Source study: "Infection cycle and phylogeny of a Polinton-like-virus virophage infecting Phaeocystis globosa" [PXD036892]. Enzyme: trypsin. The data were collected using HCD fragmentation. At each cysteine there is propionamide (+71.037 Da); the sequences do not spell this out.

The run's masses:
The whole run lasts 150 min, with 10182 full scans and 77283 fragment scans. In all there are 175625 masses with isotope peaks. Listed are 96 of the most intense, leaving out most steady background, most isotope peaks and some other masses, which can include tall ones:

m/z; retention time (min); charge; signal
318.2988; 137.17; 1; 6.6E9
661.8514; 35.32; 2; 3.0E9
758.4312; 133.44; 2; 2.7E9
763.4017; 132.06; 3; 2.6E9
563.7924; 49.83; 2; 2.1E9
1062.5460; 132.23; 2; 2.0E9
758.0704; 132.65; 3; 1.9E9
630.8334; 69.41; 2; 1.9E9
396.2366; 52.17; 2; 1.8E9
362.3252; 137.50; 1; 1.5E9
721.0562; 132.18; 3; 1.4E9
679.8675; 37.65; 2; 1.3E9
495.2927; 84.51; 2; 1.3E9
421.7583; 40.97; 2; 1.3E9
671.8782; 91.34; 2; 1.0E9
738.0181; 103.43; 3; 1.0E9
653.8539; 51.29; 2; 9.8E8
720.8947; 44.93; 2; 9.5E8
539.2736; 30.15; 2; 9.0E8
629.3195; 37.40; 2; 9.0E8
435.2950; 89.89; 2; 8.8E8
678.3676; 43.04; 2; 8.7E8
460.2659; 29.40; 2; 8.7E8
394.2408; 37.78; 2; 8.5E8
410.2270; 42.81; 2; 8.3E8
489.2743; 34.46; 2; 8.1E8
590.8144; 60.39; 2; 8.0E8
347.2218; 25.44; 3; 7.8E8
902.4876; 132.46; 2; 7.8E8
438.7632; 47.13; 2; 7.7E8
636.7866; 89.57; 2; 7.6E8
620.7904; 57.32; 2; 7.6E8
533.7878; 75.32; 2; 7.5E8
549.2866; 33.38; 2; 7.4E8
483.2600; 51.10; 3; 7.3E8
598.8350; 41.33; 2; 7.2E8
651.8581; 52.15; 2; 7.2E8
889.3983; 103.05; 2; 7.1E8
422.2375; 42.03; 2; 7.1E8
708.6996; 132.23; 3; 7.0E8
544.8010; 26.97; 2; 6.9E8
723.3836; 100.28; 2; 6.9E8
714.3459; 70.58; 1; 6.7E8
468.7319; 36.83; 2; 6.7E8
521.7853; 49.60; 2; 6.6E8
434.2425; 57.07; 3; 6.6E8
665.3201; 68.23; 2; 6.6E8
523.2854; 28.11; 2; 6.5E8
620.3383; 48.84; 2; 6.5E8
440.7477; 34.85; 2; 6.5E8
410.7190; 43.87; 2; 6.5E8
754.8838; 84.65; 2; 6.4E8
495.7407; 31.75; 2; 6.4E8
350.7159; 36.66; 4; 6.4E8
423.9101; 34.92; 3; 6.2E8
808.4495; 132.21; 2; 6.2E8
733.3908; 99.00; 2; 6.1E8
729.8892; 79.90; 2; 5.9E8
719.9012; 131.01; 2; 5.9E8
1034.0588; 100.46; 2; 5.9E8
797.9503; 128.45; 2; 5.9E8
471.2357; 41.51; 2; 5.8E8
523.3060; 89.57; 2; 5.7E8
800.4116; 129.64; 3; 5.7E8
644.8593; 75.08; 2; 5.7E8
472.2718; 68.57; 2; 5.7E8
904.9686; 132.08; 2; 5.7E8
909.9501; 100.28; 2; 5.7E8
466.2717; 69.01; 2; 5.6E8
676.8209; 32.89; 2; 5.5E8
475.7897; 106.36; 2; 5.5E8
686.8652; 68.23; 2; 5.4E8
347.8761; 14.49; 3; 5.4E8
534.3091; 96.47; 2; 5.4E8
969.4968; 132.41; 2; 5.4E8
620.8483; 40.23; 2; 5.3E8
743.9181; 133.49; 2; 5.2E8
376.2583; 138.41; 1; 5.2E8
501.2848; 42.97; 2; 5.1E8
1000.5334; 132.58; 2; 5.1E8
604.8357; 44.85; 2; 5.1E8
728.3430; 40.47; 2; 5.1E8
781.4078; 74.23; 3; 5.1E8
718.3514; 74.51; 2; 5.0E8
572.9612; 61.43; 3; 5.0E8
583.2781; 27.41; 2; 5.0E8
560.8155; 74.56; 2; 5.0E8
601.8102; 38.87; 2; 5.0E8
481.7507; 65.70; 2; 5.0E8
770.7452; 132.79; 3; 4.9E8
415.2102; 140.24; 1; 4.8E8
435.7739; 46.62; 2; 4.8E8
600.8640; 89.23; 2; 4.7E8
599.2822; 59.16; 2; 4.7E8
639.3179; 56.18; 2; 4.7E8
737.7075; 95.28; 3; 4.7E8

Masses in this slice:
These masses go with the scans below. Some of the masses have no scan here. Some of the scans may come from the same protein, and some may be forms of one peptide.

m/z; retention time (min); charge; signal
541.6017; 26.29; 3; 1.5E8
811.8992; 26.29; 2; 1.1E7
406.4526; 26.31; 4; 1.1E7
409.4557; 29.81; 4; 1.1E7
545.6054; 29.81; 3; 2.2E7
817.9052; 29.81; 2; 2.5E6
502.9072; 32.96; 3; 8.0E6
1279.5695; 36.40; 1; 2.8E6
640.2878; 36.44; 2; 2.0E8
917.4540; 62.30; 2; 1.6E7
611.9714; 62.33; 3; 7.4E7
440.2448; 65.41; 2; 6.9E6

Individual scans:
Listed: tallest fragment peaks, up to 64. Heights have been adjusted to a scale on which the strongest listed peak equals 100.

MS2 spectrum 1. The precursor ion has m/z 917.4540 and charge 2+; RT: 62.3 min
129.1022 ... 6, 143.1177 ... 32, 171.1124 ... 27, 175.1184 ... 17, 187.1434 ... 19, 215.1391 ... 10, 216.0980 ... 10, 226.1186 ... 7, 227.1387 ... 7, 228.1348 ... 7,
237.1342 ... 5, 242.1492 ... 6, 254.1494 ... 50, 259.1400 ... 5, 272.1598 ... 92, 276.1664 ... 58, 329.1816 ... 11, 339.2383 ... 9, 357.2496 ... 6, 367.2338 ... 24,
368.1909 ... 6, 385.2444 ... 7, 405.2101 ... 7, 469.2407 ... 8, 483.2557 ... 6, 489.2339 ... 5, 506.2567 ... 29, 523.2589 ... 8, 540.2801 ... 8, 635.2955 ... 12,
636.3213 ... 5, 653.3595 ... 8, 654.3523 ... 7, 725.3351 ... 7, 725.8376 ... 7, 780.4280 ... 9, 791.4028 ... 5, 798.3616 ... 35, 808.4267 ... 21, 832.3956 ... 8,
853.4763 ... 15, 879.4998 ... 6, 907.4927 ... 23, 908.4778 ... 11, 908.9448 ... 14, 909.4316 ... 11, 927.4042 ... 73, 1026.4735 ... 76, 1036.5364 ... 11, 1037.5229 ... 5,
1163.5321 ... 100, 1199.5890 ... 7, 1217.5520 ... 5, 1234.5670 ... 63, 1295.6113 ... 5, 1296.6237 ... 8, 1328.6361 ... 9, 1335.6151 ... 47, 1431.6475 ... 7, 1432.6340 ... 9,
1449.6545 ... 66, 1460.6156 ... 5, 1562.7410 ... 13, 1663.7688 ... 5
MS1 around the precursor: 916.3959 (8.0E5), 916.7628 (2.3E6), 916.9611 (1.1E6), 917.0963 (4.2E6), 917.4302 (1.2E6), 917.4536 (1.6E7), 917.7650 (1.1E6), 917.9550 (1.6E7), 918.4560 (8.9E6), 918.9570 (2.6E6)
Candidate: GITINTAHVEYETETR
Certainty: 0.99
Assignments:
129.1022 ... 6 <?>, 143.1177 ... 32 <a2>, 171.1124 ... 27 <b2>, 175.1184 ... 17 <y1>, 187.1434 ... 19 <internal IT-28>, 215.1391 ... 10 <internal IT>, 216.0980 ... 10 <internal NT>, 226.1186 ... 7 <?>, 227.1387 ... 7 <?>, 228.1348 ... 7 <internal IN>,
237.1342 ... 5 <internal HV>, 242.1492 ... 6 <?>, 254.1494 ... 50 <b3-18>, 259.1400 ... 5 <y2-17>, 272.1598 ... 92 <b3>, 276.1664 ... 58 <y2>, 329.1816 ... 11 <internal TIN>, 339.2383 ... 9 <?>, 357.2496 ... 6 <a4>, 367.2338 ... 24 <b4-18>,
368.1909 ... 6 <?>, 385.2444 ... 7 <b4>, 405.2101 ... 7 <y3>, 469.2407 ... 8 <?>, 483.2557 ... 6 <?>, 489.2339 ... 5 <y4-17>, 506.2567 ... 29 <y4>, 523.2589 ... 8 <?>, 540.2801 ... 8 <?>, 635.2955 ... 12 <y5>,
636.3213 ... 5 <?>, 653.3595 ... 8 <b7-18>, 654.3523 ... 7 <b7-17>, 725.3351 ... 7 <y12^2>, 725.8376 ... 7 <y12^2+i>, 780.4280 ... 9 <?>, 791.4028 ... 5 <b8-17>, 798.3616 ... 35 <y6>, 808.4267 ... 21 <b8>, 832.3956 ... 8 <y14^2>,
853.4763 ... 15 <?>, 879.4998 ... 6 <a9>, 907.4927 ... 23 <b9>, 908.4778 ... 11 <?>, 908.9448 ... 14 <prec-17^2>, 909.4316 ... 11 <?>, 927.4042 ... 73 <y7>, 1026.4735 ... 76 <y8>, 1036.5364 ... 11 <b10>, 1037.5229 ... 5 <?>,
1163.5321 ... 100 <y9>, 1199.5890 ... 7 <b11>, 1217.5520 ... 5 <y10-17>, 1234.5670 ... 63 <y10>, 1295.6113 ... 5 <?>, 1296.6237 ... 8 <?>, 1328.6361 ... 9 <b12>, 1335.6151 ... 47 <y11>, 1431.6475 ... 7 <y12-18>, 1432.6340 ... 9 <y12-17>,
1449.6545 ... 66 <y12>, 1460.6156 ... 5 <?>, 1562.7410 ... 13 <y13>, 1663.7688 ... 5 <y14>

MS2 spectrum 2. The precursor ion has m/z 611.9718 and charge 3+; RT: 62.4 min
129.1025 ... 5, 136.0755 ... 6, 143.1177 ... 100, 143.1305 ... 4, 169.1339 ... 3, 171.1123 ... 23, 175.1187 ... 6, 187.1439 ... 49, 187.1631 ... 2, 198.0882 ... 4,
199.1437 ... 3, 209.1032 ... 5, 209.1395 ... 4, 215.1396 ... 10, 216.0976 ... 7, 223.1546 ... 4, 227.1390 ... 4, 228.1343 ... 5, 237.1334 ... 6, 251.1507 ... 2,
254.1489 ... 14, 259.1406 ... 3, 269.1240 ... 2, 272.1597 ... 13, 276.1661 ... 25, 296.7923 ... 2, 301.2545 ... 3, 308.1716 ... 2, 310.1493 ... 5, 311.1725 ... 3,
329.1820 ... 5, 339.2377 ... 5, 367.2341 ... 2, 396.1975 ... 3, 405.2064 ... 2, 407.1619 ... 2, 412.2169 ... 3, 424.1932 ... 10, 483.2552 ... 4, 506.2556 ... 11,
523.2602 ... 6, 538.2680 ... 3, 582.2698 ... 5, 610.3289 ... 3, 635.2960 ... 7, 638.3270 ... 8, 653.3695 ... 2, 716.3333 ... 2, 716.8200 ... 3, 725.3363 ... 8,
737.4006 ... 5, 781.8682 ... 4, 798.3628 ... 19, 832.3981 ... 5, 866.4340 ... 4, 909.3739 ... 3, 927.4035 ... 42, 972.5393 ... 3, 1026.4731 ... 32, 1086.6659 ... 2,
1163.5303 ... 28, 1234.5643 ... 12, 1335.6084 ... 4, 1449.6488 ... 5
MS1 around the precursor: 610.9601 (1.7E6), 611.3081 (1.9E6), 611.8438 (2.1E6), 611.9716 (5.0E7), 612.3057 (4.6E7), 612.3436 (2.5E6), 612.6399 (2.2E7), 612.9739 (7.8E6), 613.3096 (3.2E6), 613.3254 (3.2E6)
Same neutral mass as scan 1, at another charge and at about the same time. The peaks in common include that scan's y7, y8, y9, y10, y11, y12, y12^2 and y14^2.
Candidate: GITINTAHVEYETETR
Certainty: 0.99
Assignments:
129.1025 ... 5 <?>, 136.0755 ... 6 <Y immonium>, 143.1177 ... 100 <a2>, 143.1305 ... 4 <?>, 169.1339 ... 3 <?>, 171.1123 ... 23 <b2>, 175.1187 ... 6 <y1>, 187.1439 ... 49 <internal IT-28>, 187.1631 ... 2 <?>, 198.0882 ... 4 <internal NT-18>,
199.1437 ... 3 <?>, 209.1032 ... 5 <internal AH>, 209.1395 ... 4 <internal HV-28>, 215.1396 ... 10 <internal IT>, 216.0976 ... 7 <internal NT>, 223.1546 ... 4 <?>, 227.1390 ... 4 <?>, 228.1343 ... 5 <internal IN>, 237.1334 ... 6 <internal HV>, 251.1507 ... 2 <?>,
254.1489 ... 14 <b3-18>, 259.1406 ... 3 <y2-17>, 269.1240 ... 2 <?>, 272.1597 ... 13 <b3>, 276.1661 ... 25 <y2>, 296.7923 ... 2 <?>, 301.2545 ... 3 <?>, 308.1716 ... 2 <internal AHV>, 310.1493 ... 5 <internal TAH>, 311.1725 ... 3 <internal TIN-18>,
329.1820 ... 5 <internal TIN>, 339.2377 ... 5 <?>, 367.2341 ... 2 <b4-18>, 396.1975 ... 3 <?>, 405.2064 ... 2 <y3>, 407.1619 ... 2 <?>, 412.2169 ... 3 <?>, 424.1932 ... 10 <internal NTAH>, 483.2552 ... 4 <?>, 506.2556 ... 11 <y4>,
523.2602 ... 6 <?>, 538.2680 ... 3 <?>, 582.2698 ... 5 <y9^2>, 610.3289 ... 3 <?>, 635.2960 ... 7 <y5>, 638.3270 ... 8 <?>, 653.3695 ... 2 <?>, 716.3333 ... 2 <y12-18^2>, 716.8200 ... 3 <y12-17^2>, 725.3363 ... 8 <y12^2>,
737.4006 ... 5 <?>, 781.8682 ... 4 <y13^2>, 798.3628 ... 19 <y6>, 832.3981 ... 5 <y14^2>, 866.4340 ... 4 <?>, 909.3739 ... 3 <?>, 927.4035 ... 42 <y7>, 972.5393 ... 3 <?>, 1026.4731 ... 32 <y8>, 1086.6659 ... 2 <?>,
1163.5303 ... 28 <y9>, 1234.5643 ... 12 <y10>, 1335.6084 ... 4 <y11>, 1449.6488 ... 5 <y12>

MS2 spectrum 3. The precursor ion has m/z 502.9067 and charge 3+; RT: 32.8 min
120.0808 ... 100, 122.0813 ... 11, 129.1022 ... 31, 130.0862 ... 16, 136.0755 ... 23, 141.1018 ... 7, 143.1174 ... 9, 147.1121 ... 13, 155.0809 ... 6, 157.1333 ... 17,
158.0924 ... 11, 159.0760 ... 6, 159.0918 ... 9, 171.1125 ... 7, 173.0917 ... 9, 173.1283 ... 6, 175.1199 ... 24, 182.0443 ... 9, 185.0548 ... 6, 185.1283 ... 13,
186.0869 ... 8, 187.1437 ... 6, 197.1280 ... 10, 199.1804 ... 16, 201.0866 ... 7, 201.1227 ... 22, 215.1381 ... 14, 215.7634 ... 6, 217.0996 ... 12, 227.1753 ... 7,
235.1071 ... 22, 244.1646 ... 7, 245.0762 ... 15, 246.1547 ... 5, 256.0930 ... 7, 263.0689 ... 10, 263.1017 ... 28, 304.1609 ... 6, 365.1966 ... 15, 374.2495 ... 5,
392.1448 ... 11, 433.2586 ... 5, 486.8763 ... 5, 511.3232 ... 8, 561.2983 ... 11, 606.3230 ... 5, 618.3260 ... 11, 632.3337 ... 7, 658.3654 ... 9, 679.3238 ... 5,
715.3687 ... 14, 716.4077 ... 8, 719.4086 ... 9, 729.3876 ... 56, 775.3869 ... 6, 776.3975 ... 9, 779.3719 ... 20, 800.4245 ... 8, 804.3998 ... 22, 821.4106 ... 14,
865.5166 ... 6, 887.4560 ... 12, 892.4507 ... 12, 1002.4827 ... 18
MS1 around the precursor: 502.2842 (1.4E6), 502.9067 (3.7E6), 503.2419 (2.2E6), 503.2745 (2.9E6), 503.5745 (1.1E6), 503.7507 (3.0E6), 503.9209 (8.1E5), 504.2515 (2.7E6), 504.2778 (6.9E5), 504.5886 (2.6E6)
Candidate: FDEIDSAPEEKAR
Certainty: 0.99
Assignments:
120.0808 ... 100 <F immonium>, 122.0813 ... 11 <?>, 129.1022 ... 31 <?>, 130.0862 ... 16 <?>, 136.0755 ... 23 <?>, 141.1018 ... 7 <?>, 143.1174 ... 9 <?>, 147.1121 ... 13 <?>, 155.0809 ... 6 <?>, 157.1333 ... 17 <?>,
158.0924 ... 11 <y1-17>, 159.0760 ... 6 <?>, 159.0918 ... 9 <?>, 171.1125 ... 7 <?>, 173.0917 ... 9 <?>, 173.1283 ... 6 <?>, 175.1199 ... 24 <y1>, 182.0443 ... 9 <?>, 185.0548 ... 6 <?>, 185.1283 ... 13 <?>,
186.0869 ... 8 <?>, 187.1437 ... 6 <?>, 197.1280 ... 10 <?>, 199.1804 ... 16 <?>, 201.0866 ... 7 <?>, 201.1227 ... 22 <?>, 215.1381 ... 14 <?>, 215.7634 ... 6 <?>, 217.0996 ... 12 <?>, 227.1753 ... 7 <?>,
235.1071 ... 22 <a2>, 244.1646 ... 7 <?>, 245.0762 ... 15 <?>, 246.1547 ... 5 <y2>, 256.0930 ... 7 <?>, 263.0689 ... 10 <?>, 263.1017 ... 28 <b2>, 304.1609 ... 6 <?>, 365.1966 ... 15 <y6^2>, 374.2495 ... 5 <y3>,
392.1448 ... 11 <b3>, 433.2586 ... 5 <?>, 486.8763 ... 5 <?>, 511.3232 ... 8 <?>, 561.2983 ... 11 <?>, 606.3230 ... 5 <?>, 618.3260 ... 11 <?>, 632.3337 ... 7 <y5>, 658.3654 ... 9 <?>, 679.3238 ... 5 <?>,
715.3687 ... 14 <?>, 716.4077 ... 8 <?>, 719.4086 ... 9 <?>, 729.3876 ... 56 <y6>, 775.3869 ... 6 <?>, 776.3975 ... 9 <?>, 779.3719 ... 20 <?>, 800.4245 ... 8 <y7>, 804.3998 ... 22 <?>, 821.4106 ... 14 <?>,
865.5166 ... 6 <?>, 887.4560 ... 12 <y8>, 892.4507 ... 12 <?>, 1002.4827 ... 18 <y9>

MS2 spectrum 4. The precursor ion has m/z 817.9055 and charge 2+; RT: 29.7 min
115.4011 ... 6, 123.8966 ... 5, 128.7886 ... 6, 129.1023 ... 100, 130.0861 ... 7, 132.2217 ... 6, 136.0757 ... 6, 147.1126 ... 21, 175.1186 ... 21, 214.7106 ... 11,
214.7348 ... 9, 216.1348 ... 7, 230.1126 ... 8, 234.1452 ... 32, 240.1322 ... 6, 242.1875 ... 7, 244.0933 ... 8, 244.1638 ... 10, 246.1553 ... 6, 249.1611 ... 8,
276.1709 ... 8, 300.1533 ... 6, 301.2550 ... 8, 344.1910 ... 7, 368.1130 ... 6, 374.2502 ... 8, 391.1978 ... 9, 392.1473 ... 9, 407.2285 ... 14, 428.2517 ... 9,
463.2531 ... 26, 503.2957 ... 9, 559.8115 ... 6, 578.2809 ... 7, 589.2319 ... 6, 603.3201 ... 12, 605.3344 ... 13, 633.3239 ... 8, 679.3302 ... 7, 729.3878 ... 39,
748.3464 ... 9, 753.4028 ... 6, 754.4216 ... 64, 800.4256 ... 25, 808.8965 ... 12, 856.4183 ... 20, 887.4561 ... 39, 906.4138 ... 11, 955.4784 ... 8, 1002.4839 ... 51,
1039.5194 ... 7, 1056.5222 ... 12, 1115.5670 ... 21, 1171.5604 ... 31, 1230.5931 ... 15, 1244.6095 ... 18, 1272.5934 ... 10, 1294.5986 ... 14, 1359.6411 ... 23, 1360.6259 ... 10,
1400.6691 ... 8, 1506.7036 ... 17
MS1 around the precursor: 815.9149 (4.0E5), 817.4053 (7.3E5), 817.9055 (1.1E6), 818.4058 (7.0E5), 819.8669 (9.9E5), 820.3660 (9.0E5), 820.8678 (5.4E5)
Compared with scan 3, the neutral mass is about 128.10 Da heavier. Recurring here: that scan's y1, y2, y3, y6, y7, y8 and y9. Moved by the same mass: that scan's b2 to 391.20 (b3 here).
Candidate: KFDEIDSAPEEKAR
Certainty: 0.99
Assignments:
115.4011 ... 6 <?>, 123.8966 ... 5 <?>, 128.7886 ... 6 <?>, 129.1023 ... 100 <?>, 130.0861 ... 7 <?>, 132.2217 ... 6 <?>, 136.0757 ... 6 <?>, 147.1126 ... 21 <?>, 175.1186 ... 21 <y1>, 214.7106 ... 11 <?>,
214.7348 ... 9 <?>, 216.1348 ... 7 <?>, 230.1126 ... 8 <?>, 234.1452 ... 32 <?>, 240.1322 ... 6 <?>, 242.1875 ... 7 <?>, 244.0933 ... 8 <?>, 244.1638 ... 10 <?>, 246.1553 ... 6 <y2>, 249.1611 ... 8 <?>,
276.1709 ... 8 <b2>, 300.1533 ... 6 <?>, 301.2550 ... 8 <?>, 344.1910 ... 7 <?>, 368.1130 ... 6 <?>, 374.2502 ... 8 <y3>, 391.1978 ... 9 <b3>, 392.1473 ... 9 <internal FDE>, 407.2285 ... 14 <?>, 428.2517 ... 9 <?>,
463.2531 ... 26 <?>, 503.2957 ... 9 <y4>, 559.8115 ... 6 <?>, 578.2809 ... 7 <?>, 589.2319 ... 6 <?>, 603.3201 ... 12 <?>, 605.3344 ... 13 <?>, 633.3239 ... 8 <b5>, 679.3302 ... 7 <?>, 729.3878 ... 39 <y6>,
748.3464 ... 9 <b6>, 753.4028 ... 6 <?>, 754.4216 ... 64 <?>, 800.4256 ... 25 <y7>, 808.8965 ... 12 <prec-18^2>, 856.4183 ... 20 <?>, 887.4561 ... 39 <y8>, 906.4138 ... 11 <b8>, 955.4784 ... 8 <?>, 1002.4839 ... 51 <y9>,
1039.5194 ... 7 <?>, 1056.5222 ... 12 <?>, 1115.5670 ... 21 <y10>, 1171.5604 ... 31 <?>, 1230.5931 ... 15 <?>, 1244.6095 ... 18 <y11>, 1272.5934 ... 10 <?>, 1294.5986 ... 14 <?>, 1359.6411 ... 23 <y12>, 1360.6259 ... 10 <?>,
1400.6691 ... 8 <?>, 1506.7036 ... 17 <y13>

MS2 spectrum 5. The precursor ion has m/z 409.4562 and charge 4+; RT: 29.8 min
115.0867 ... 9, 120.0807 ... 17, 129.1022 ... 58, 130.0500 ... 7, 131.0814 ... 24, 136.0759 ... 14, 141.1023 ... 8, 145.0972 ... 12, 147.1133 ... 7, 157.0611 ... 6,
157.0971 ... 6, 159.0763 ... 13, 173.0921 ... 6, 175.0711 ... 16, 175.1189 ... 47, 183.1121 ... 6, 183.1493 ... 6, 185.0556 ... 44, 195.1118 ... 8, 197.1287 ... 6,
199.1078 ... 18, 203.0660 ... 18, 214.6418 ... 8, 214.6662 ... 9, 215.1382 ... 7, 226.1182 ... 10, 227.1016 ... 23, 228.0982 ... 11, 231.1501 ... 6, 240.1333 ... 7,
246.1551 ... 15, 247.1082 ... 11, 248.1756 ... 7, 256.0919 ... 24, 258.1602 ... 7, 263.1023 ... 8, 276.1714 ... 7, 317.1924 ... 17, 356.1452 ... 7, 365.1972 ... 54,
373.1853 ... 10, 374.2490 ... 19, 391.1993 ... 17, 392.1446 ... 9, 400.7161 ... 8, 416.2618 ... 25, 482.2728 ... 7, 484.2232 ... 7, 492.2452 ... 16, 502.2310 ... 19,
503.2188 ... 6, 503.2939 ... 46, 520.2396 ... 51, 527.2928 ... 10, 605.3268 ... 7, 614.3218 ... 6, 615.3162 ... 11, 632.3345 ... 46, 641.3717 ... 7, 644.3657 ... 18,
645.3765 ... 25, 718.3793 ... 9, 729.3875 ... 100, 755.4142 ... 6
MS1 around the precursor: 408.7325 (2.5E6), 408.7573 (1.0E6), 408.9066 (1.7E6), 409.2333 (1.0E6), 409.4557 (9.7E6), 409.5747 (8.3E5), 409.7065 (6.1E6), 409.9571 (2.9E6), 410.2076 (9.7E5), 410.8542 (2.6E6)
Same neutral mass as scan 4, in a different charge state and at about the same time. The peaks in common include scan 4's b2, b3, y1, y2, y3, y4 and y6.
Candidate: KFDEIDSAPEEKAR
Certainty: 0.99
Assignments:
115.0867 ... 9 <?>, 120.0807 ... 17 <F immonium>, 129.1022 ... 58 <?>, 130.0500 ... 7 <?>, 131.0814 ... 24 <internal SA-28>, 136.0759 ... 14 <?>, 141.1023 ... 8 <?>, 145.0972 ... 12 <?>, 147.1133 ... 7 <?>, 157.0611 ... 6 <?>,
157.0971 ... 6 <?>, 159.0763 ... 13 <internal SA>, 173.0921 ... 6 <?>, 175.0711 ... 16 <internal DS-28>, 175.1189 ... 47 <y1>, 183.1121 ... 6 <?>, 183.1493 ... 6 <?>, 185.0556 ... 44 <internal DS-18>, 195.1118 ... 8 <?>, 197.1287 ... 6 <?>,
199.1078 ... 18 <internal PE-28>, 203.0660 ... 18 <internal DS>, 214.6418 ... 8 <?>, 214.6662 ... 9 <?>, 215.1382 ... 7 <?>, 226.1182 ... 10 <?>, 227.1016 ... 23 <internal PE>, 228.0982 ... 11 <?>, 231.1501 ... 6 <?>, 240.1333 ... 7 <?>,
246.1551 ... 15 <y2>, 247.1082 ... 11 <?>, 248.1756 ... 7 <a2>, 256.0919 ... 24 <?>, 258.1602 ... 7 <b2-18>, 263.1023 ... 8 <internal FD>, 276.1714 ... 7 <b2>, 317.1924 ... 17 <?>, 356.1452 ... 7 <internal PEE>, 365.1972 ... 54 <y6^2>,
373.1853 ... 10 <b3-18>, 374.2490 ... 19 <y3>, 391.1993 ... 17 <b3>, 392.1446 ... 9 <internal FDE>, 400.7161 ... 8 <y7^2>, 416.2618 ... 25 <?>, 482.2728 ... 7 <?>, 484.2232 ... 7 <?>, 492.2452 ... 16 <a4>, 502.2310 ... 19 <?>,
503.2188 ... 6 <b4-17>, 503.2939 ... 46 <y4>, 520.2396 ... 51 <b4>, 527.2928 ... 10 <?>, 605.3268 ... 7 <?>, 614.3218 ... 6 <y5-18>, 615.3162 ... 11 <b5-18>, 632.3345 ... 46 <y5>, 641.3717 ... 7 <?>, 644.3657 ... 18 <?>,
645.3765 ... 25 <?>, 718.3793 ... 9 <?>, 729.3875 ... 100 <y6>, 755.4142 ... 6 <?>

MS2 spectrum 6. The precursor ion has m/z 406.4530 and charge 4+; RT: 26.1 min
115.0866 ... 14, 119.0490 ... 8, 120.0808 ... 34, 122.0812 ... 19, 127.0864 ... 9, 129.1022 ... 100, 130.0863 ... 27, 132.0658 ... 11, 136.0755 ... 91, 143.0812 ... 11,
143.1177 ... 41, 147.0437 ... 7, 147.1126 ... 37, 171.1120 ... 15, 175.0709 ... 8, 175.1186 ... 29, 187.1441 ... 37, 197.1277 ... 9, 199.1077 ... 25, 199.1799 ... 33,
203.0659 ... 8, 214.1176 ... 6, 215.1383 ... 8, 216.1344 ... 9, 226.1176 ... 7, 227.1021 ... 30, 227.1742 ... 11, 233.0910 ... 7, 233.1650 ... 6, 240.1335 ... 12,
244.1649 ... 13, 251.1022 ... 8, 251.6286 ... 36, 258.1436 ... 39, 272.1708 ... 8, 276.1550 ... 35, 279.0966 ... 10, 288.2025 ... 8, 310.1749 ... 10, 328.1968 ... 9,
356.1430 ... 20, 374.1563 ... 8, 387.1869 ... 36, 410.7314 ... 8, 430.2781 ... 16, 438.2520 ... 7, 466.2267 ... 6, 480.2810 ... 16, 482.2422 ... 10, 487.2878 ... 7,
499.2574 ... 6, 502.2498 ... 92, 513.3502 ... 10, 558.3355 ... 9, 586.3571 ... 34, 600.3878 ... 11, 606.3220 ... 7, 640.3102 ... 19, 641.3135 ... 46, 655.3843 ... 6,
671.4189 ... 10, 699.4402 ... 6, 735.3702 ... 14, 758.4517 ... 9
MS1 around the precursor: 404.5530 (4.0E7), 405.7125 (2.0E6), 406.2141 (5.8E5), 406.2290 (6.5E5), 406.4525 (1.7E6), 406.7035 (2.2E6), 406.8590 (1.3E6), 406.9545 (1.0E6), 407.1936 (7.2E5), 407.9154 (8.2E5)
Candidate: SKKFDEIDSAPEEK
Certainty: 0.99
Assignments:
115.0866 ... 14 <?>, 119.0490 ... 8 <?>, 120.0808 ... 34 <F immonium>, 122.0812 ... 19 <?>, 127.0864 ... 9 <?>, 129.1022 ... 100 <y1-18>, 130.0863 ... 27 <y1-17>, 132.0658 ... 11 <?>, 136.0755 ... 91 <?>, 143.0812 ... 11 <?>,
143.1177 ... 41 <?>, 147.0437 ... 7 <?>, 147.1126 ... 37 <y1>, 171.1120 ... 15 <?>, 175.0709 ... 8 <?>, 175.1186 ... 29 <?>, 187.1441 ... 37 <?>, 197.1277 ... 9 <?>, 199.1077 ... 25 <b2-17>, 199.1799 ... 33 <?>,
203.0659 ... 8 <?>, 214.1176 ... 6 <?>, 215.1383 ... 8 <?>, 216.1344 ... 9 <b2>, 226.1176 ... 7 <?>, 227.1021 ... 30 <?>, 227.1742 ... 11 <?>, 233.0910 ... 7 <?>, 233.1650 ... 6 <?>, 240.1335 ... 12 <?>,
244.1649 ... 13 <?>, 251.1022 ... 8 <?>, 251.6286 ... 36 <y4^2>, 258.1436 ... 39 <y2-18>, 272.1708 ... 8 <?>, 276.1550 ... 35 <y2>, 279.0966 ... 10 <?>, 288.2025 ... 8 <?>, 310.1749 ... 10 <?>, 328.1968 ... 9 <?>,
356.1430 ... 20 <internal PEE>, 374.1563 ... 8 <?>, 387.1869 ... 36 <y3-18>, 410.7314 ... 8 <?>, 430.2781 ... 16 <?>, 438.2520 ... 7 <?>, 466.2267 ... 6 <?>, 480.2810 ... 16 <?>, 482.2422 ... 10 <b8^2>, 487.2878 ... 7 <?>,
499.2574 ... 6 <?>, 502.2498 ... 92 <y4>, 513.3502 ... 10 <?>, 558.3355 ... 9 <?>, 586.3571 ... 34 <?>, 600.3878 ... 11 <?>, 606.3220 ... 7 <b5>, 640.3102 ... 19 <?>, 641.3135 ... 46 <?>, 655.3843 ... 6 <?>,
671.4189 ... 10 <?>, 699.4402 ... 6 <?>, 735.3702 ... 14 <b6>, 758.4517 ... 9 <?>

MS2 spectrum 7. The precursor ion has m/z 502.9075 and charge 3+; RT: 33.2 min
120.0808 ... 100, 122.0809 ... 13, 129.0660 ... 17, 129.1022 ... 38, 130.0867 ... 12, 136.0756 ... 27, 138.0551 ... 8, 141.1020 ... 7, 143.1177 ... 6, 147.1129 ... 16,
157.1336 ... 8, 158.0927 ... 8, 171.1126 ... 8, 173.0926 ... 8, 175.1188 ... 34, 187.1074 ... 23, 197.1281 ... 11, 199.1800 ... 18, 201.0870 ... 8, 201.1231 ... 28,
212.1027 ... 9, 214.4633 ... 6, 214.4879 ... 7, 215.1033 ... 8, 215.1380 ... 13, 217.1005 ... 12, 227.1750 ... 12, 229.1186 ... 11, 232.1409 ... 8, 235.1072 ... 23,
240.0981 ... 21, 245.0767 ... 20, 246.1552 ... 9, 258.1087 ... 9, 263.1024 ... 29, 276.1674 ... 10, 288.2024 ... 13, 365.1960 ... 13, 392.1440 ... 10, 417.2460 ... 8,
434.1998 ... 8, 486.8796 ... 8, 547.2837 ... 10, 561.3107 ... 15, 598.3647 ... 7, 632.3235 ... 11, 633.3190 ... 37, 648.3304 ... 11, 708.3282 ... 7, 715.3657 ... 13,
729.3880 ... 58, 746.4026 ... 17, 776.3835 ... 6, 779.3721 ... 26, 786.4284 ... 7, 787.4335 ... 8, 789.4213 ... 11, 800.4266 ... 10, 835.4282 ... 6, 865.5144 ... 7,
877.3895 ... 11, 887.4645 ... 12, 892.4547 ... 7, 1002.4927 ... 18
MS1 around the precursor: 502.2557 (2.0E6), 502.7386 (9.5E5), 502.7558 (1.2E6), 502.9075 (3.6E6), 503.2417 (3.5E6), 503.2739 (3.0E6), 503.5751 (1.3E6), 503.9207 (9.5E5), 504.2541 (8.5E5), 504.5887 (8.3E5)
Same precursor as scan 3 and at about the same time. Recurring here: that scan's b3, y1, y2, y6, y6^2, y7, y8 and y9.
Candidate: FDEIDSAPEEKAR
Certainty: 0.99
Assignments:
120.0808 ... 100 <F immonium>, 122.0809 ... 13 <?>, 129.0660 ... 17 <?>, 129.1022 ... 38 <?>, 130.0867 ... 12 <?>, 136.0756 ... 27 <?>, 138.0551 ... 8 <?>, 141.1020 ... 7 <?>, 143.1177 ... 6 <?>, 147.1129 ... 16 <?>,
157.1336 ... 8 <?>, 158.0927 ... 8 <y1-17>, 171.1126 ... 8 <?>, 173.0926 ... 8 <?>, 175.1188 ... 34 <y1>, 187.1074 ... 23 <?>, 197.1281 ... 11 <?>, 199.1800 ... 18 <?>, 201.0870 ... 8 <?>, 201.1231 ... 28 <?>,
212.1027 ... 9 <?>, 214.4633 ... 6 <?>, 214.4879 ... 7 <?>, 215.1033 ... 8 <?>, 215.1380 ... 13 <?>, 217.1005 ... 12 <?>, 227.1750 ... 12 <?>, 229.1186 ... 11 <?>, 232.1409 ... 8 <?>, 235.1072 ... 23 <a2>,
240.0981 ... 21 <?>, 245.0767 ... 20 <?>, 246.1552 ... 9 <y2>, 258.1087 ... 9 <?>, 263.1024 ... 29 <b2>, 276.1674 ... 10 <?>, 288.2024 ... 13 <?>, 365.1960 ... 13 <y6^2>, 392.1440 ... 10 <b3>, 417.2460 ... 8 <?>,
434.1998 ... 8 <?>, 486.8796 ... 8 <?>, 547.2837 ... 10 <?>, 561.3107 ... 15 <?>, 598.3647 ... 7 <?>, 632.3235 ... 11 <?>, 633.3190 ... 37 <?>, 648.3304 ... 11 <?>, 708.3282 ... 7 <?>, 715.3657 ... 13 <?>,
729.3880 ... 58 <y6>, 746.4026 ... 17 <?>, 776.3835 ... 6 <?>, 779.3721 ... 26 <?>, 786.4284 ... 7 <?>, 787.4335 ... 8 <?>, 789.4213 ... 11 <?>, 800.4266 ... 10 <y7>, 835.4282 ... 6 <?>, 865.5144 ... 7 <?>,
877.3895 ... 11 <?>, 887.4645 ... 12 <y8>, 892.4547 ... 7 <?>, 1002.4927 ... 18 <y9>

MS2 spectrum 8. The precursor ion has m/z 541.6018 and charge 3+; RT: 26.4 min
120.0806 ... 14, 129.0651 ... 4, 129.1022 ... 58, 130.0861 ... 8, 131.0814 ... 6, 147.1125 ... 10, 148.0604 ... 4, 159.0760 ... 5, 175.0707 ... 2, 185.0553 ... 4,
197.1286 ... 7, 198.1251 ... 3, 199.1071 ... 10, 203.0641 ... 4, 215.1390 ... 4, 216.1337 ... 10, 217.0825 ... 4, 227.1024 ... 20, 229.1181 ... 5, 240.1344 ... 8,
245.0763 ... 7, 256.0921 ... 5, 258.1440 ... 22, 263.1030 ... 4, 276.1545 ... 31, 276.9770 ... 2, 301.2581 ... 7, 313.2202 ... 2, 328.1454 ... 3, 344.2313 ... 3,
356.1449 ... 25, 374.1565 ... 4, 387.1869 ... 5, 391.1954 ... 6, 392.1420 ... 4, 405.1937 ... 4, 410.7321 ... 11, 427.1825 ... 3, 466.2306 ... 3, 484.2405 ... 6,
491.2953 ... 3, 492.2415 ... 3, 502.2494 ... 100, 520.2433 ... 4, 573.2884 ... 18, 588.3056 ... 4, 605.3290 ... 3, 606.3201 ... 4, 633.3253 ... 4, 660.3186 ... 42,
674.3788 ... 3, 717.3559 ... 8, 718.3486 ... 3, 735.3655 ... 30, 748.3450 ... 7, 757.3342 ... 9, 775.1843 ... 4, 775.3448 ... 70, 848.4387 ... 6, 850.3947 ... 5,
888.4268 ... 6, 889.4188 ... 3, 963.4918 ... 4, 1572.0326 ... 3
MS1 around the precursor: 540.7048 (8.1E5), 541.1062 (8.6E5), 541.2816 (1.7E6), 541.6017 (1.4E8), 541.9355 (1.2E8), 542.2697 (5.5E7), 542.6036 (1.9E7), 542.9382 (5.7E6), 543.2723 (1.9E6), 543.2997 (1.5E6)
Same neutral mass as scan 6, in a different charge state and at about the same time. The peaks in common include that scan's b2, b5, b6, y1, y2 and y4.
Candidate: SKKFDEIDSAPEEK
Certainty: 0.99
Assignments:
120.0806 ... 14 <F immonium>, 129.0651 ... 4 <?>, 129.1022 ... 58 <y1-18>, 130.0861 ... 8 <y1-17>, 131.0814 ... 6 <internal SA-28>, 147.1125 ... 10 <y1>, 148.0604 ... 4 <?>, 159.0760 ... 5 <internal SA>, 175.0707 ... 2 <internal DS-28>, 185.0553 ... 4 <internal DS-18>,
197.1286 ... 7 <?>, 198.1251 ... 3 <b2-18>, 199.1071 ... 10 <b2-17>, 203.0641 ... 4 <internal DS>, 215.1390 ... 4 <?>, 216.1337 ... 10 <b2>, 217.0825 ... 4 <internal DE-28>, 227.1024 ... 20 <internal PE>, 229.1181 ... 5 <internal ID>, 240.1344 ... 8 <?>,
245.0763 ... 7 <internal DE>, 256.0921 ... 5 <?>, 258.1440 ... 22 <y2-18>, 263.1030 ... 4 <internal FD>, 276.1545 ... 31 <y2>, 276.9770 ... 2 <?>, 301.2581 ... 7 <?>, 313.2202 ... 2 <?>, 328.1454 ... 3 <?>, 344.2313 ... 3 <b3>,
356.1449 ... 25 <internal PEE>, 374.1565 ... 4 <?>, 387.1869 ... 5 <y3-18>, 391.1954 ... 6 <internal KFD>, 392.1420 ... 4 <internal FDE>, 405.1937 ... 4 <y3>, 410.7321 ... 11 <?>, 427.1825 ... 3 <internal APEE>, 466.2306 ... 3 <?>, 484.2405 ... 6 <y4-18>,
491.2953 ... 3 <b4>, 492.2415 ... 3 <?>, 502.2494 ... 100 <y4>, 520.2433 ... 4 <?>, 573.2884 ... 18 <y5>, 588.3056 ... 4 <b5-18>, 605.3290 ... 3 <?>, 606.3201 ... 4 <b5>, 633.3253 ... 4 <?>, 660.3186 ... 42 <y6>,
674.3788 ... 3 <?>, 717.3559 ... 8 <b6-18>, 718.3486 ... 3 <b6-17>, 735.3655 ... 30 <b6>, 748.3450 ... 7 <?>, 757.3342 ... 9 <y7-18>, 775.1843 ... 4 <?>, 775.3448 ... 70 <y7>, 848.4387 ... 6 <b7>, 850.3947 ... 5 <?>,
888.4268 ... 6 <y8>, 889.4188 ... 3 <?>, 963.4918 ... 4 <?>, 1572.0326 ... 3 <?>

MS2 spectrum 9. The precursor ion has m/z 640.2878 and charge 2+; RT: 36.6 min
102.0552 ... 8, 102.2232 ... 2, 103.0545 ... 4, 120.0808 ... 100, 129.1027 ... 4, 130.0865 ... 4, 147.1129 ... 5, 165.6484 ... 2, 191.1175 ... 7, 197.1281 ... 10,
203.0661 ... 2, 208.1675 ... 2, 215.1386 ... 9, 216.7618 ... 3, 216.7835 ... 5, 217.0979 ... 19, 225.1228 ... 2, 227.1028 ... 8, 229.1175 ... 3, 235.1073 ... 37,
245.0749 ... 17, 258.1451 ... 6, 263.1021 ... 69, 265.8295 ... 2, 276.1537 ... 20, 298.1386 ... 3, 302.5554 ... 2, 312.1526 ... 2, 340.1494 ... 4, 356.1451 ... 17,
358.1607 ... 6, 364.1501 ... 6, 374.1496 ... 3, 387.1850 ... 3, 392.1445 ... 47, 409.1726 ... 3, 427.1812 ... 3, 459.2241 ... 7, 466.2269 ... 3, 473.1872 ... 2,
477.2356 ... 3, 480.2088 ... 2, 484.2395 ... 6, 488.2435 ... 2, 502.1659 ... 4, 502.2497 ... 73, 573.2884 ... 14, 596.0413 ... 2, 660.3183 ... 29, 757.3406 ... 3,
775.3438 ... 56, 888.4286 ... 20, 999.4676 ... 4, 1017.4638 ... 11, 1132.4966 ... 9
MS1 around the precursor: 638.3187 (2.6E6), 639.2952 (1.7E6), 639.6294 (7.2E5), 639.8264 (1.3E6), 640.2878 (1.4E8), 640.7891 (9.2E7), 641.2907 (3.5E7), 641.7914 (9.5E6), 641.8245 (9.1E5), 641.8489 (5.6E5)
Against scan 3, the neutral mass is about 227.14 Da lighter. Recurring here: that scan's b2 and b3. Shifted by that mass: that scan's y3 to 147.11 (y1 here), y6 to 502.25 (y4 here), y7 to 573.29 (y5 here), y8 to 660.32 (y6 here), y9 to 775.34 (y7 here).
Candidate: FDEIDSAPEEK
Certainty: 0.99
Assignments:
102.0552 ... 8 <E immonium>, 102.2232 ... 2 <?>, 103.0545 ... 4 <?>, 120.0808 ... 100 <F immonium>, 129.1027 ... 4 <y1-18>, 130.0865 ... 4 <y1-17>, 147.1129 ... 5 <y1>, 165.6484 ... 2 <?>, 191.1175 ... 7 <?>, 197.1281 ... 10 <?>,
203.0661 ... 2 <internal DS>, 208.1675 ... 2 <?>, 215.1386 ... 9 <?>, 216.7618 ... 3 <?>, 216.7835 ... 5 <?>, 217.0979 ... 19 <?>, 225.1228 ... 2 <?>, 227.1028 ... 8 <internal PE>, 229.1175 ... 3 <internal ID>, 235.1073 ... 37 <a2>,
245.0749 ... 17 <internal DE>, 258.1451 ... 6 <y2-18>, 263.1021 ... 69 <b2>, 265.8295 ... 2 <?>, 276.1537 ... 20 <y2>, 298.1386 ... 3 <internal APE>, 302.5554 ... 2 <?>, 312.1526 ... 2 <?>, 340.1494 ... 4 <internal DEI-18>, 356.1451 ... 17 <internal PEE>,
358.1607 ... 6 <internal DEI>, 364.1501 ... 6 <a3>, 374.1496 ... 3 <?>, 387.1850 ... 3 <y3-18>, 392.1445 ... 47 <b3>, 409.1726 ... 3 <?>, 427.1812 ... 3 <internal APEE>, 459.2241 ... 7 <?>, 466.2269 ... 3 <?>, 473.1872 ... 2 <internal DEID>,
477.2356 ... 3 <?>, 480.2088 ... 2 <?>, 484.2395 ... 6 <y4-18>, 488.2435 ... 2 <?>, 502.1659 ... 4 <?>, 502.2497 ... 73 <y4>, 573.2884 ... 14 <y5>, 596.0413 ... 2 <?>, 660.3183 ... 29 <y6>, 757.3406 ... 3 <y7-18>,
775.3438 ... 56 <y7>, 888.4286 ... 20 <y8>, 999.4676 ... 4 <y9-18>, 1017.4638 ... 11 <y9>, 1132.4966 ... 9 <y10>

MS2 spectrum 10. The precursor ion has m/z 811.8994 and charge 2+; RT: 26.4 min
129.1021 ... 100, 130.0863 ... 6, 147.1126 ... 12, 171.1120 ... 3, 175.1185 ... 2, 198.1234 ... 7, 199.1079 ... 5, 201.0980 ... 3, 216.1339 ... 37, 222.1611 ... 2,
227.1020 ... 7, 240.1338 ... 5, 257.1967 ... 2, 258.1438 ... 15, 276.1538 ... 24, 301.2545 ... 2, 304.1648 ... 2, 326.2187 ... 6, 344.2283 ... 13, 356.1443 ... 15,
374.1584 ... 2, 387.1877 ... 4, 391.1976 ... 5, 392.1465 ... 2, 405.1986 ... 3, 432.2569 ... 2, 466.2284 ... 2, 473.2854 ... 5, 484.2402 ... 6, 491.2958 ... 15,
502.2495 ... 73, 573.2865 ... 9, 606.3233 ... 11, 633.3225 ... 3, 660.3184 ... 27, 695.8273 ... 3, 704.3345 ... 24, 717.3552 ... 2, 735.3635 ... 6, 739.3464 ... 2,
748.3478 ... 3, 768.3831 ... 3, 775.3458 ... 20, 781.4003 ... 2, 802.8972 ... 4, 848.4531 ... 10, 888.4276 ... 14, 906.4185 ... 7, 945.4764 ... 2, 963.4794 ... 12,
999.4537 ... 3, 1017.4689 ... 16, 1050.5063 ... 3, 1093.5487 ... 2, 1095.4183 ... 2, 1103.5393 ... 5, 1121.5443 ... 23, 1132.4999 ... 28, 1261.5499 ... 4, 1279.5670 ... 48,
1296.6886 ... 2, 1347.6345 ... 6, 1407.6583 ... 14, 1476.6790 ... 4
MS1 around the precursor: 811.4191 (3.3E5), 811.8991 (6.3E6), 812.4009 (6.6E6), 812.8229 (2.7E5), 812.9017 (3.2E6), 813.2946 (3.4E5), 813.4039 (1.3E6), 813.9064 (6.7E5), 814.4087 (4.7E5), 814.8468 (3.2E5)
Same neutral mass as scan 8, at another charge and at about the same time. Recurring here: that scan's y1, y2, y3, y4, y5, y6, y7 and y8.
Candidate: SKKFDEIDSAPEEK
Certainty: 0.99
Assignments:
129.1021 ... 100 <y1-18>, 130.0863 ... 6 <y1-17>, 147.1126 ... 12 <y1>, 171.1120 ... 3 <?>, 175.1185 ... 2 <?>, 198.1234 ... 7 <b2-18>, 199.1079 ... 5 <b2-17>, 201.0980 ... 3 <?>, 216.1339 ... 37 <b2>, 222.1611 ... 2 <?>,
227.1020 ... 7 <internal PE>, 240.1338 ... 5 <?>, 257.1967 ... 2 <internal KK>, 258.1438 ... 15 <y2-18>, 276.1538 ... 24 <y2>, 301.2545 ... 2 <?>, 304.1648 ... 2 <?>, 326.2187 ... 6 <b3-18>, 344.2283 ... 13 <b3>, 356.1443 ... 15 <internal PEE>,
374.1584 ... 2 <?>, 387.1877 ... 4 <y3-18>, 391.1976 ... 5 <internal KFD>, 392.1465 ... 2 <internal FDE>, 405.1986 ... 3 <y3>, 432.2569 ... 2 <?>, 466.2284 ... 2 <?>, 473.2854 ... 5 <b4-18>, 484.2402 ... 6 <y4-18>, 491.2958 ... 15 <b4>,
502.2495 ... 73 <y4>, 573.2865 ... 9 <y5>, 606.3233 ... 11 <b5>, 633.3225 ... 3 <?>, 660.3184 ... 27 <y6>, 695.8273 ... 3 <y12-17^2>, 704.3345 ... 24 <y12^2>, 717.3552 ... 2 <b6-18>, 735.3635 ... 6 <b6>, 739.3464 ... 2 <?>,
748.3478 ... 3 <?>, 768.3831 ... 3 <y13^2>, 775.3458 ... 20 <y7>, 781.4003 ... 2 <?>, 802.8972 ... 4 <prec-18^2>, 848.4531 ... 10 <b7>, 888.4276 ... 14 <y8>, 906.4185 ... 7 <?>, 945.4764 ... 2 <?>, 963.4794 ... 12 <b8>,
999.4537 ... 3 <y9-18>, 1017.4689 ... 16 <y9>, 1050.5063 ... 3 <b9>, 1093.5487 ... 2 <a10>, 1095.4183 ... 2 <?>, 1103.5393 ... 5 <b10-18>, 1121.5443 ... 23 <b10>, 1132.4999 ... 28 <y10>, 1261.5499 ... 4 <y11-18>, 1279.5670 ... 48 <y11>,
1296.6886 ... 2 <?>, 1347.6345 ... 6 <b12>, 1407.6583 ... 14 <y12>, 1476.6790 ... 4 <b13>

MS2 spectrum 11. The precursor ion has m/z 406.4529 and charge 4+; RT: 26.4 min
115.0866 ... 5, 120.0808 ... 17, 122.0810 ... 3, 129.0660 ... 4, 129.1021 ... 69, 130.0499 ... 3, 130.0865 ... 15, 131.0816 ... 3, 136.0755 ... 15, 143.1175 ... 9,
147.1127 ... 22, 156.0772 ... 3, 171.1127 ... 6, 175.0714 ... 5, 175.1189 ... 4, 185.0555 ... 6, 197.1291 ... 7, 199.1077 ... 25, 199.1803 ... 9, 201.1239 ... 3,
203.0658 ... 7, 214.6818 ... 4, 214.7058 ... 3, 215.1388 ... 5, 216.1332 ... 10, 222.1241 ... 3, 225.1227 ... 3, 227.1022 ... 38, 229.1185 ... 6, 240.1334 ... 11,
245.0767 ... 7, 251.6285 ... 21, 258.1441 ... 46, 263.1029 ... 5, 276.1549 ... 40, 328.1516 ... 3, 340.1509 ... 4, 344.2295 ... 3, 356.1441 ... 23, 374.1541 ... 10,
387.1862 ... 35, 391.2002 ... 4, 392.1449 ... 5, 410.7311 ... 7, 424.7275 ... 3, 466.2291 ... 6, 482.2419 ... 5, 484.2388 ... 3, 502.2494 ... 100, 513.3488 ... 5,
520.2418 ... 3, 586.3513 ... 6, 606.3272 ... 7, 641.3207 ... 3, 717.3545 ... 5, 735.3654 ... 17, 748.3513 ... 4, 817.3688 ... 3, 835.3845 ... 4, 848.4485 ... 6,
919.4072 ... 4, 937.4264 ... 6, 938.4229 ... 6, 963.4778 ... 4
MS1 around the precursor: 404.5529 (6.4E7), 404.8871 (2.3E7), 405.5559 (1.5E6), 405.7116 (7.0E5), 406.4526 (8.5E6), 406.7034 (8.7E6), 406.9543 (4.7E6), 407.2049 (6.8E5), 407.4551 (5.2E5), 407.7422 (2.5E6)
Same precursor as scan 6 and at about the same time. The peaks in common include scan 6's b2, b5, b6, b8^2, y1, y2, y4 and y4^2.
Candidate: SKKFDEIDSAPEEK
Certainty: 0.99
Assignments:
115.0866 ... 5 <?>, 120.0808 ... 17 <F immonium>, 122.0810 ... 3 <?>, 129.0660 ... 4 <?>, 129.1021 ... 69 <y1-18>, 130.0499 ... 3 <?>, 130.0865 ... 15 <y1-17>, 131.0816 ... 3 <?>, 136.0755 ... 15 <?>, 143.1175 ... 9 <?>,
147.1127 ... 22 <y1>, 156.0772 ... 3 <?>, 171.1127 ... 6 <?>, 175.0714 ... 5 <internal DS-28>, 175.1189 ... 4 <?>, 185.0555 ... 6 <internal DS-18>, 197.1291 ... 7 <?>, 199.1077 ... 25 <b2-17>, 199.1803 ... 9 <?>, 201.1239 ... 3 <internal ID-28>,
203.0658 ... 7 <internal DS>, 214.6818 ... 4 <?>, 214.7058 ... 3 <?>, 215.1388 ... 5 <?>, 216.1332 ... 10 <b2>, 222.1241 ... 3 <?>, 225.1227 ... 3 <?>, 227.1022 ... 38 <internal PE>, 229.1185 ... 6 <internal ID>, 240.1334 ... 11 <?>,
245.0767 ... 7 <internal DE>, 251.6285 ... 21 <y4^2>, 258.1441 ... 46 <y2-18>, 263.1029 ... 5 <internal FD>, 276.1549 ... 40 <y2>, 328.1516 ... 3 <?>, 340.1509 ... 4 <?>, 344.2295 ... 3 <b3>, 356.1441 ... 23 <internal PEE>, 374.1541 ... 10 <?>,
387.1862 ... 35 <y3-18>, 391.2002 ... 4 <?>, 392.1449 ... 5 <internal FDE>, 410.7311 ... 7 <?>, 424.7275 ... 3 <b7^2>, 466.2291 ... 6 <?>, 482.2419 ... 5 <b8^2>, 484.2388 ... 3 <y4-18>, 502.2494 ... 100 <y4>, 513.3488 ... 5 <?>,
520.2418 ... 3 <internal KFDE>, 586.3513 ... 6 <?>, 606.3272 ... 7 <b5>, 641.3207 ... 3 <?>, 717.3545 ... 5 <b6-18>, 735.3654 ... 17 <b6>, 748.3513 ... 4 <?>, 817.3688 ... 3 <?>, 835.3845 ... 4 <?>, 848.4485 ... 6 <b7>,
919.4072 ... 4 <?>, 937.4264 ... 6 <?>, 938.4229 ... 6 <?>, 963.4778 ... 4 <b8>

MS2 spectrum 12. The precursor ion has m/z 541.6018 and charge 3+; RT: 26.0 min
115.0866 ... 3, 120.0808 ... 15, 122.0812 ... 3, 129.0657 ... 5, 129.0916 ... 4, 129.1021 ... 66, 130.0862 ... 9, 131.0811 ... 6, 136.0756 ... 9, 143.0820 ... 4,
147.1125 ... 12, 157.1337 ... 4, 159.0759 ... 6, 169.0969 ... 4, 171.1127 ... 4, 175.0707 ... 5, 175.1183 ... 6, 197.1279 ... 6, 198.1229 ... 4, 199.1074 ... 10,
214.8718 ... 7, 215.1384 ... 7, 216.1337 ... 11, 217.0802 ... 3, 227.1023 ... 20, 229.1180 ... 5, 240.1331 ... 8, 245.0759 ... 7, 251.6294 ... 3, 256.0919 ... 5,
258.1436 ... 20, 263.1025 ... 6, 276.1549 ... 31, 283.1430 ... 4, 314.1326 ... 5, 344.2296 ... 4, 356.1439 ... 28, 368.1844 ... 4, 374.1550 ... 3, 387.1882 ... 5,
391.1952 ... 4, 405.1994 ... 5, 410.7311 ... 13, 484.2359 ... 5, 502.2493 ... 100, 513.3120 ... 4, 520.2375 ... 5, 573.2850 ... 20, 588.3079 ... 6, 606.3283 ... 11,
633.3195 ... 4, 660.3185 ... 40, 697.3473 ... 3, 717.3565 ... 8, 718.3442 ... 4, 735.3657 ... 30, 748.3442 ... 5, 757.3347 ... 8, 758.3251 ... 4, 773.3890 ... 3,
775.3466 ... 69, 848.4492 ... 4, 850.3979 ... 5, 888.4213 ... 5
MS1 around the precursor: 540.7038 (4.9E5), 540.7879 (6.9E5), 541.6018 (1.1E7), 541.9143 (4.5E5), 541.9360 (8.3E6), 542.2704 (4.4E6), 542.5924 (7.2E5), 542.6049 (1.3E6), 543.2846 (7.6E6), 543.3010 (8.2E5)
The same precursor as scan 8 and at about the same time. Recurring here: that scan's y1, y2, y3, y4, y5, y6, y7 and y8.
Candidate: SKKFDEIDSAPEEK
Certainty: 0.99
Assignments:
115.0866 ... 3 <?>, 120.0808 ... 15 <F immonium>, 122.0812 ... 3 <?>, 129.0657 ... 5 <?>, 129.0916 ... 4 <?>, 129.1021 ... 66 <y1-18>, 130.0862 ... 9 <y1-17>, 131.0811 ... 6 <internal SA-28>, 136.0756 ... 9 <?>, 143.0820 ... 4 <?>,
147.1125 ... 12 <y1>, 157.1337 ... 4 <?>, 159.0759 ... 6 <internal SA>, 169.0969 ... 4 <internal AP>, 171.1127 ... 4 <?>, 175.0707 ... 5 <?>, 175.1183 ... 6 <?>, 197.1279 ... 6 <?>, 198.1229 ... 4 <b2-18>, 199.1074 ... 10 <b2-17>,
214.8718 ... 7 <?>, 215.1384 ... 7 <?>, 216.1337 ... 11 <b2>, 217.0802 ... 3 <internal DE-28>, 227.1023 ... 20 <internal PE>, 229.1180 ... 5 <internal ID>, 240.1331 ... 8 <?>, 245.0759 ... 7 <internal DE>, 251.6294 ... 3 <y4^2>, 256.0919 ... 5 <?>,
258.1436 ... 20 <y2-18>, 263.1025 ... 6 <internal FD>, 276.1549 ... 31 <y2>, 283.1430 ... 4 <?>, 314.1326 ... 5 <?>, 344.2296 ... 4 <b3>, 356.1439 ... 28 <internal PEE>, 368.1844 ... 4 <b6^2>, 374.1550 ... 3 <?>, 387.1882 ... 5 <y3-18>,
391.1952 ... 4 <internal KFD>, 405.1994 ... 5 <y3>, 410.7311 ... 13 <?>, 484.2359 ... 5 <y4-18>, 502.2493 ... 100 <y4>, 513.3120 ... 4 <?>, 520.2375 ... 5 <internal KFDE>, 573.2850 ... 20 <y5>, 588.3079 ... 6 <b5-18>, 606.3283 ... 11 <b5>,
633.3195 ... 4 <?>, 660.3185 ... 40 <y6>, 697.3473 ... 3 <?>, 717.3565 ... 8 <b6-18>, 718.3442 ... 4 <b6-17>, 735.3657 ... 30 <b6>, 748.3442 ... 5 <?>, 757.3347 ... 8 <y7-18>, 758.3251 ... 4 <y7-17>, 773.3890 ... 3 <?>,
775.3466 ... 69 <y7>, 848.4492 ... 4 <b7>, 850.3979 ... 5 <?>, 888.4213 ... 5 <y8>

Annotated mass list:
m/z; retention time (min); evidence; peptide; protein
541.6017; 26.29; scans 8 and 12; SKKFDEIDSAPEEK; tufA
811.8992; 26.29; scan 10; SKKFDEIDSAPEEK; tufA
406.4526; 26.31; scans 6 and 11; SKKFDEIDSAPEEK; tufA
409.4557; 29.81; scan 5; KFDEIDSAPEEKAR; tufA
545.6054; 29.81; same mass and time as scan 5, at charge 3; KFDEIDSAPEEKAR; tufA
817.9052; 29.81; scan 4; KFDEIDSAPEEKAR; tufA
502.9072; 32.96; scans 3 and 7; FDEIDSAPEEKAR; tufA
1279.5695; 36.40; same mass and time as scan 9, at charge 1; FDEIDSAPEEK; tufA
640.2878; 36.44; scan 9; FDEIDSAPEEK; tufA
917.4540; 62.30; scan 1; GITINTAHVEYETETR; tufA
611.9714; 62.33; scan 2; GITINTAHVEYETETR; tufA
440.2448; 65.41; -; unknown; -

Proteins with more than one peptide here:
- Scans 1, 2, 3, 4, 5, 6, 7, 8, 9, 10, 11 and 12: 5 peptides of Elongation factor Tu, chloroplastic (tufA, R9ZS77, Phaeocystis globosa). These scans cover residues 44-75 of its 408 residues.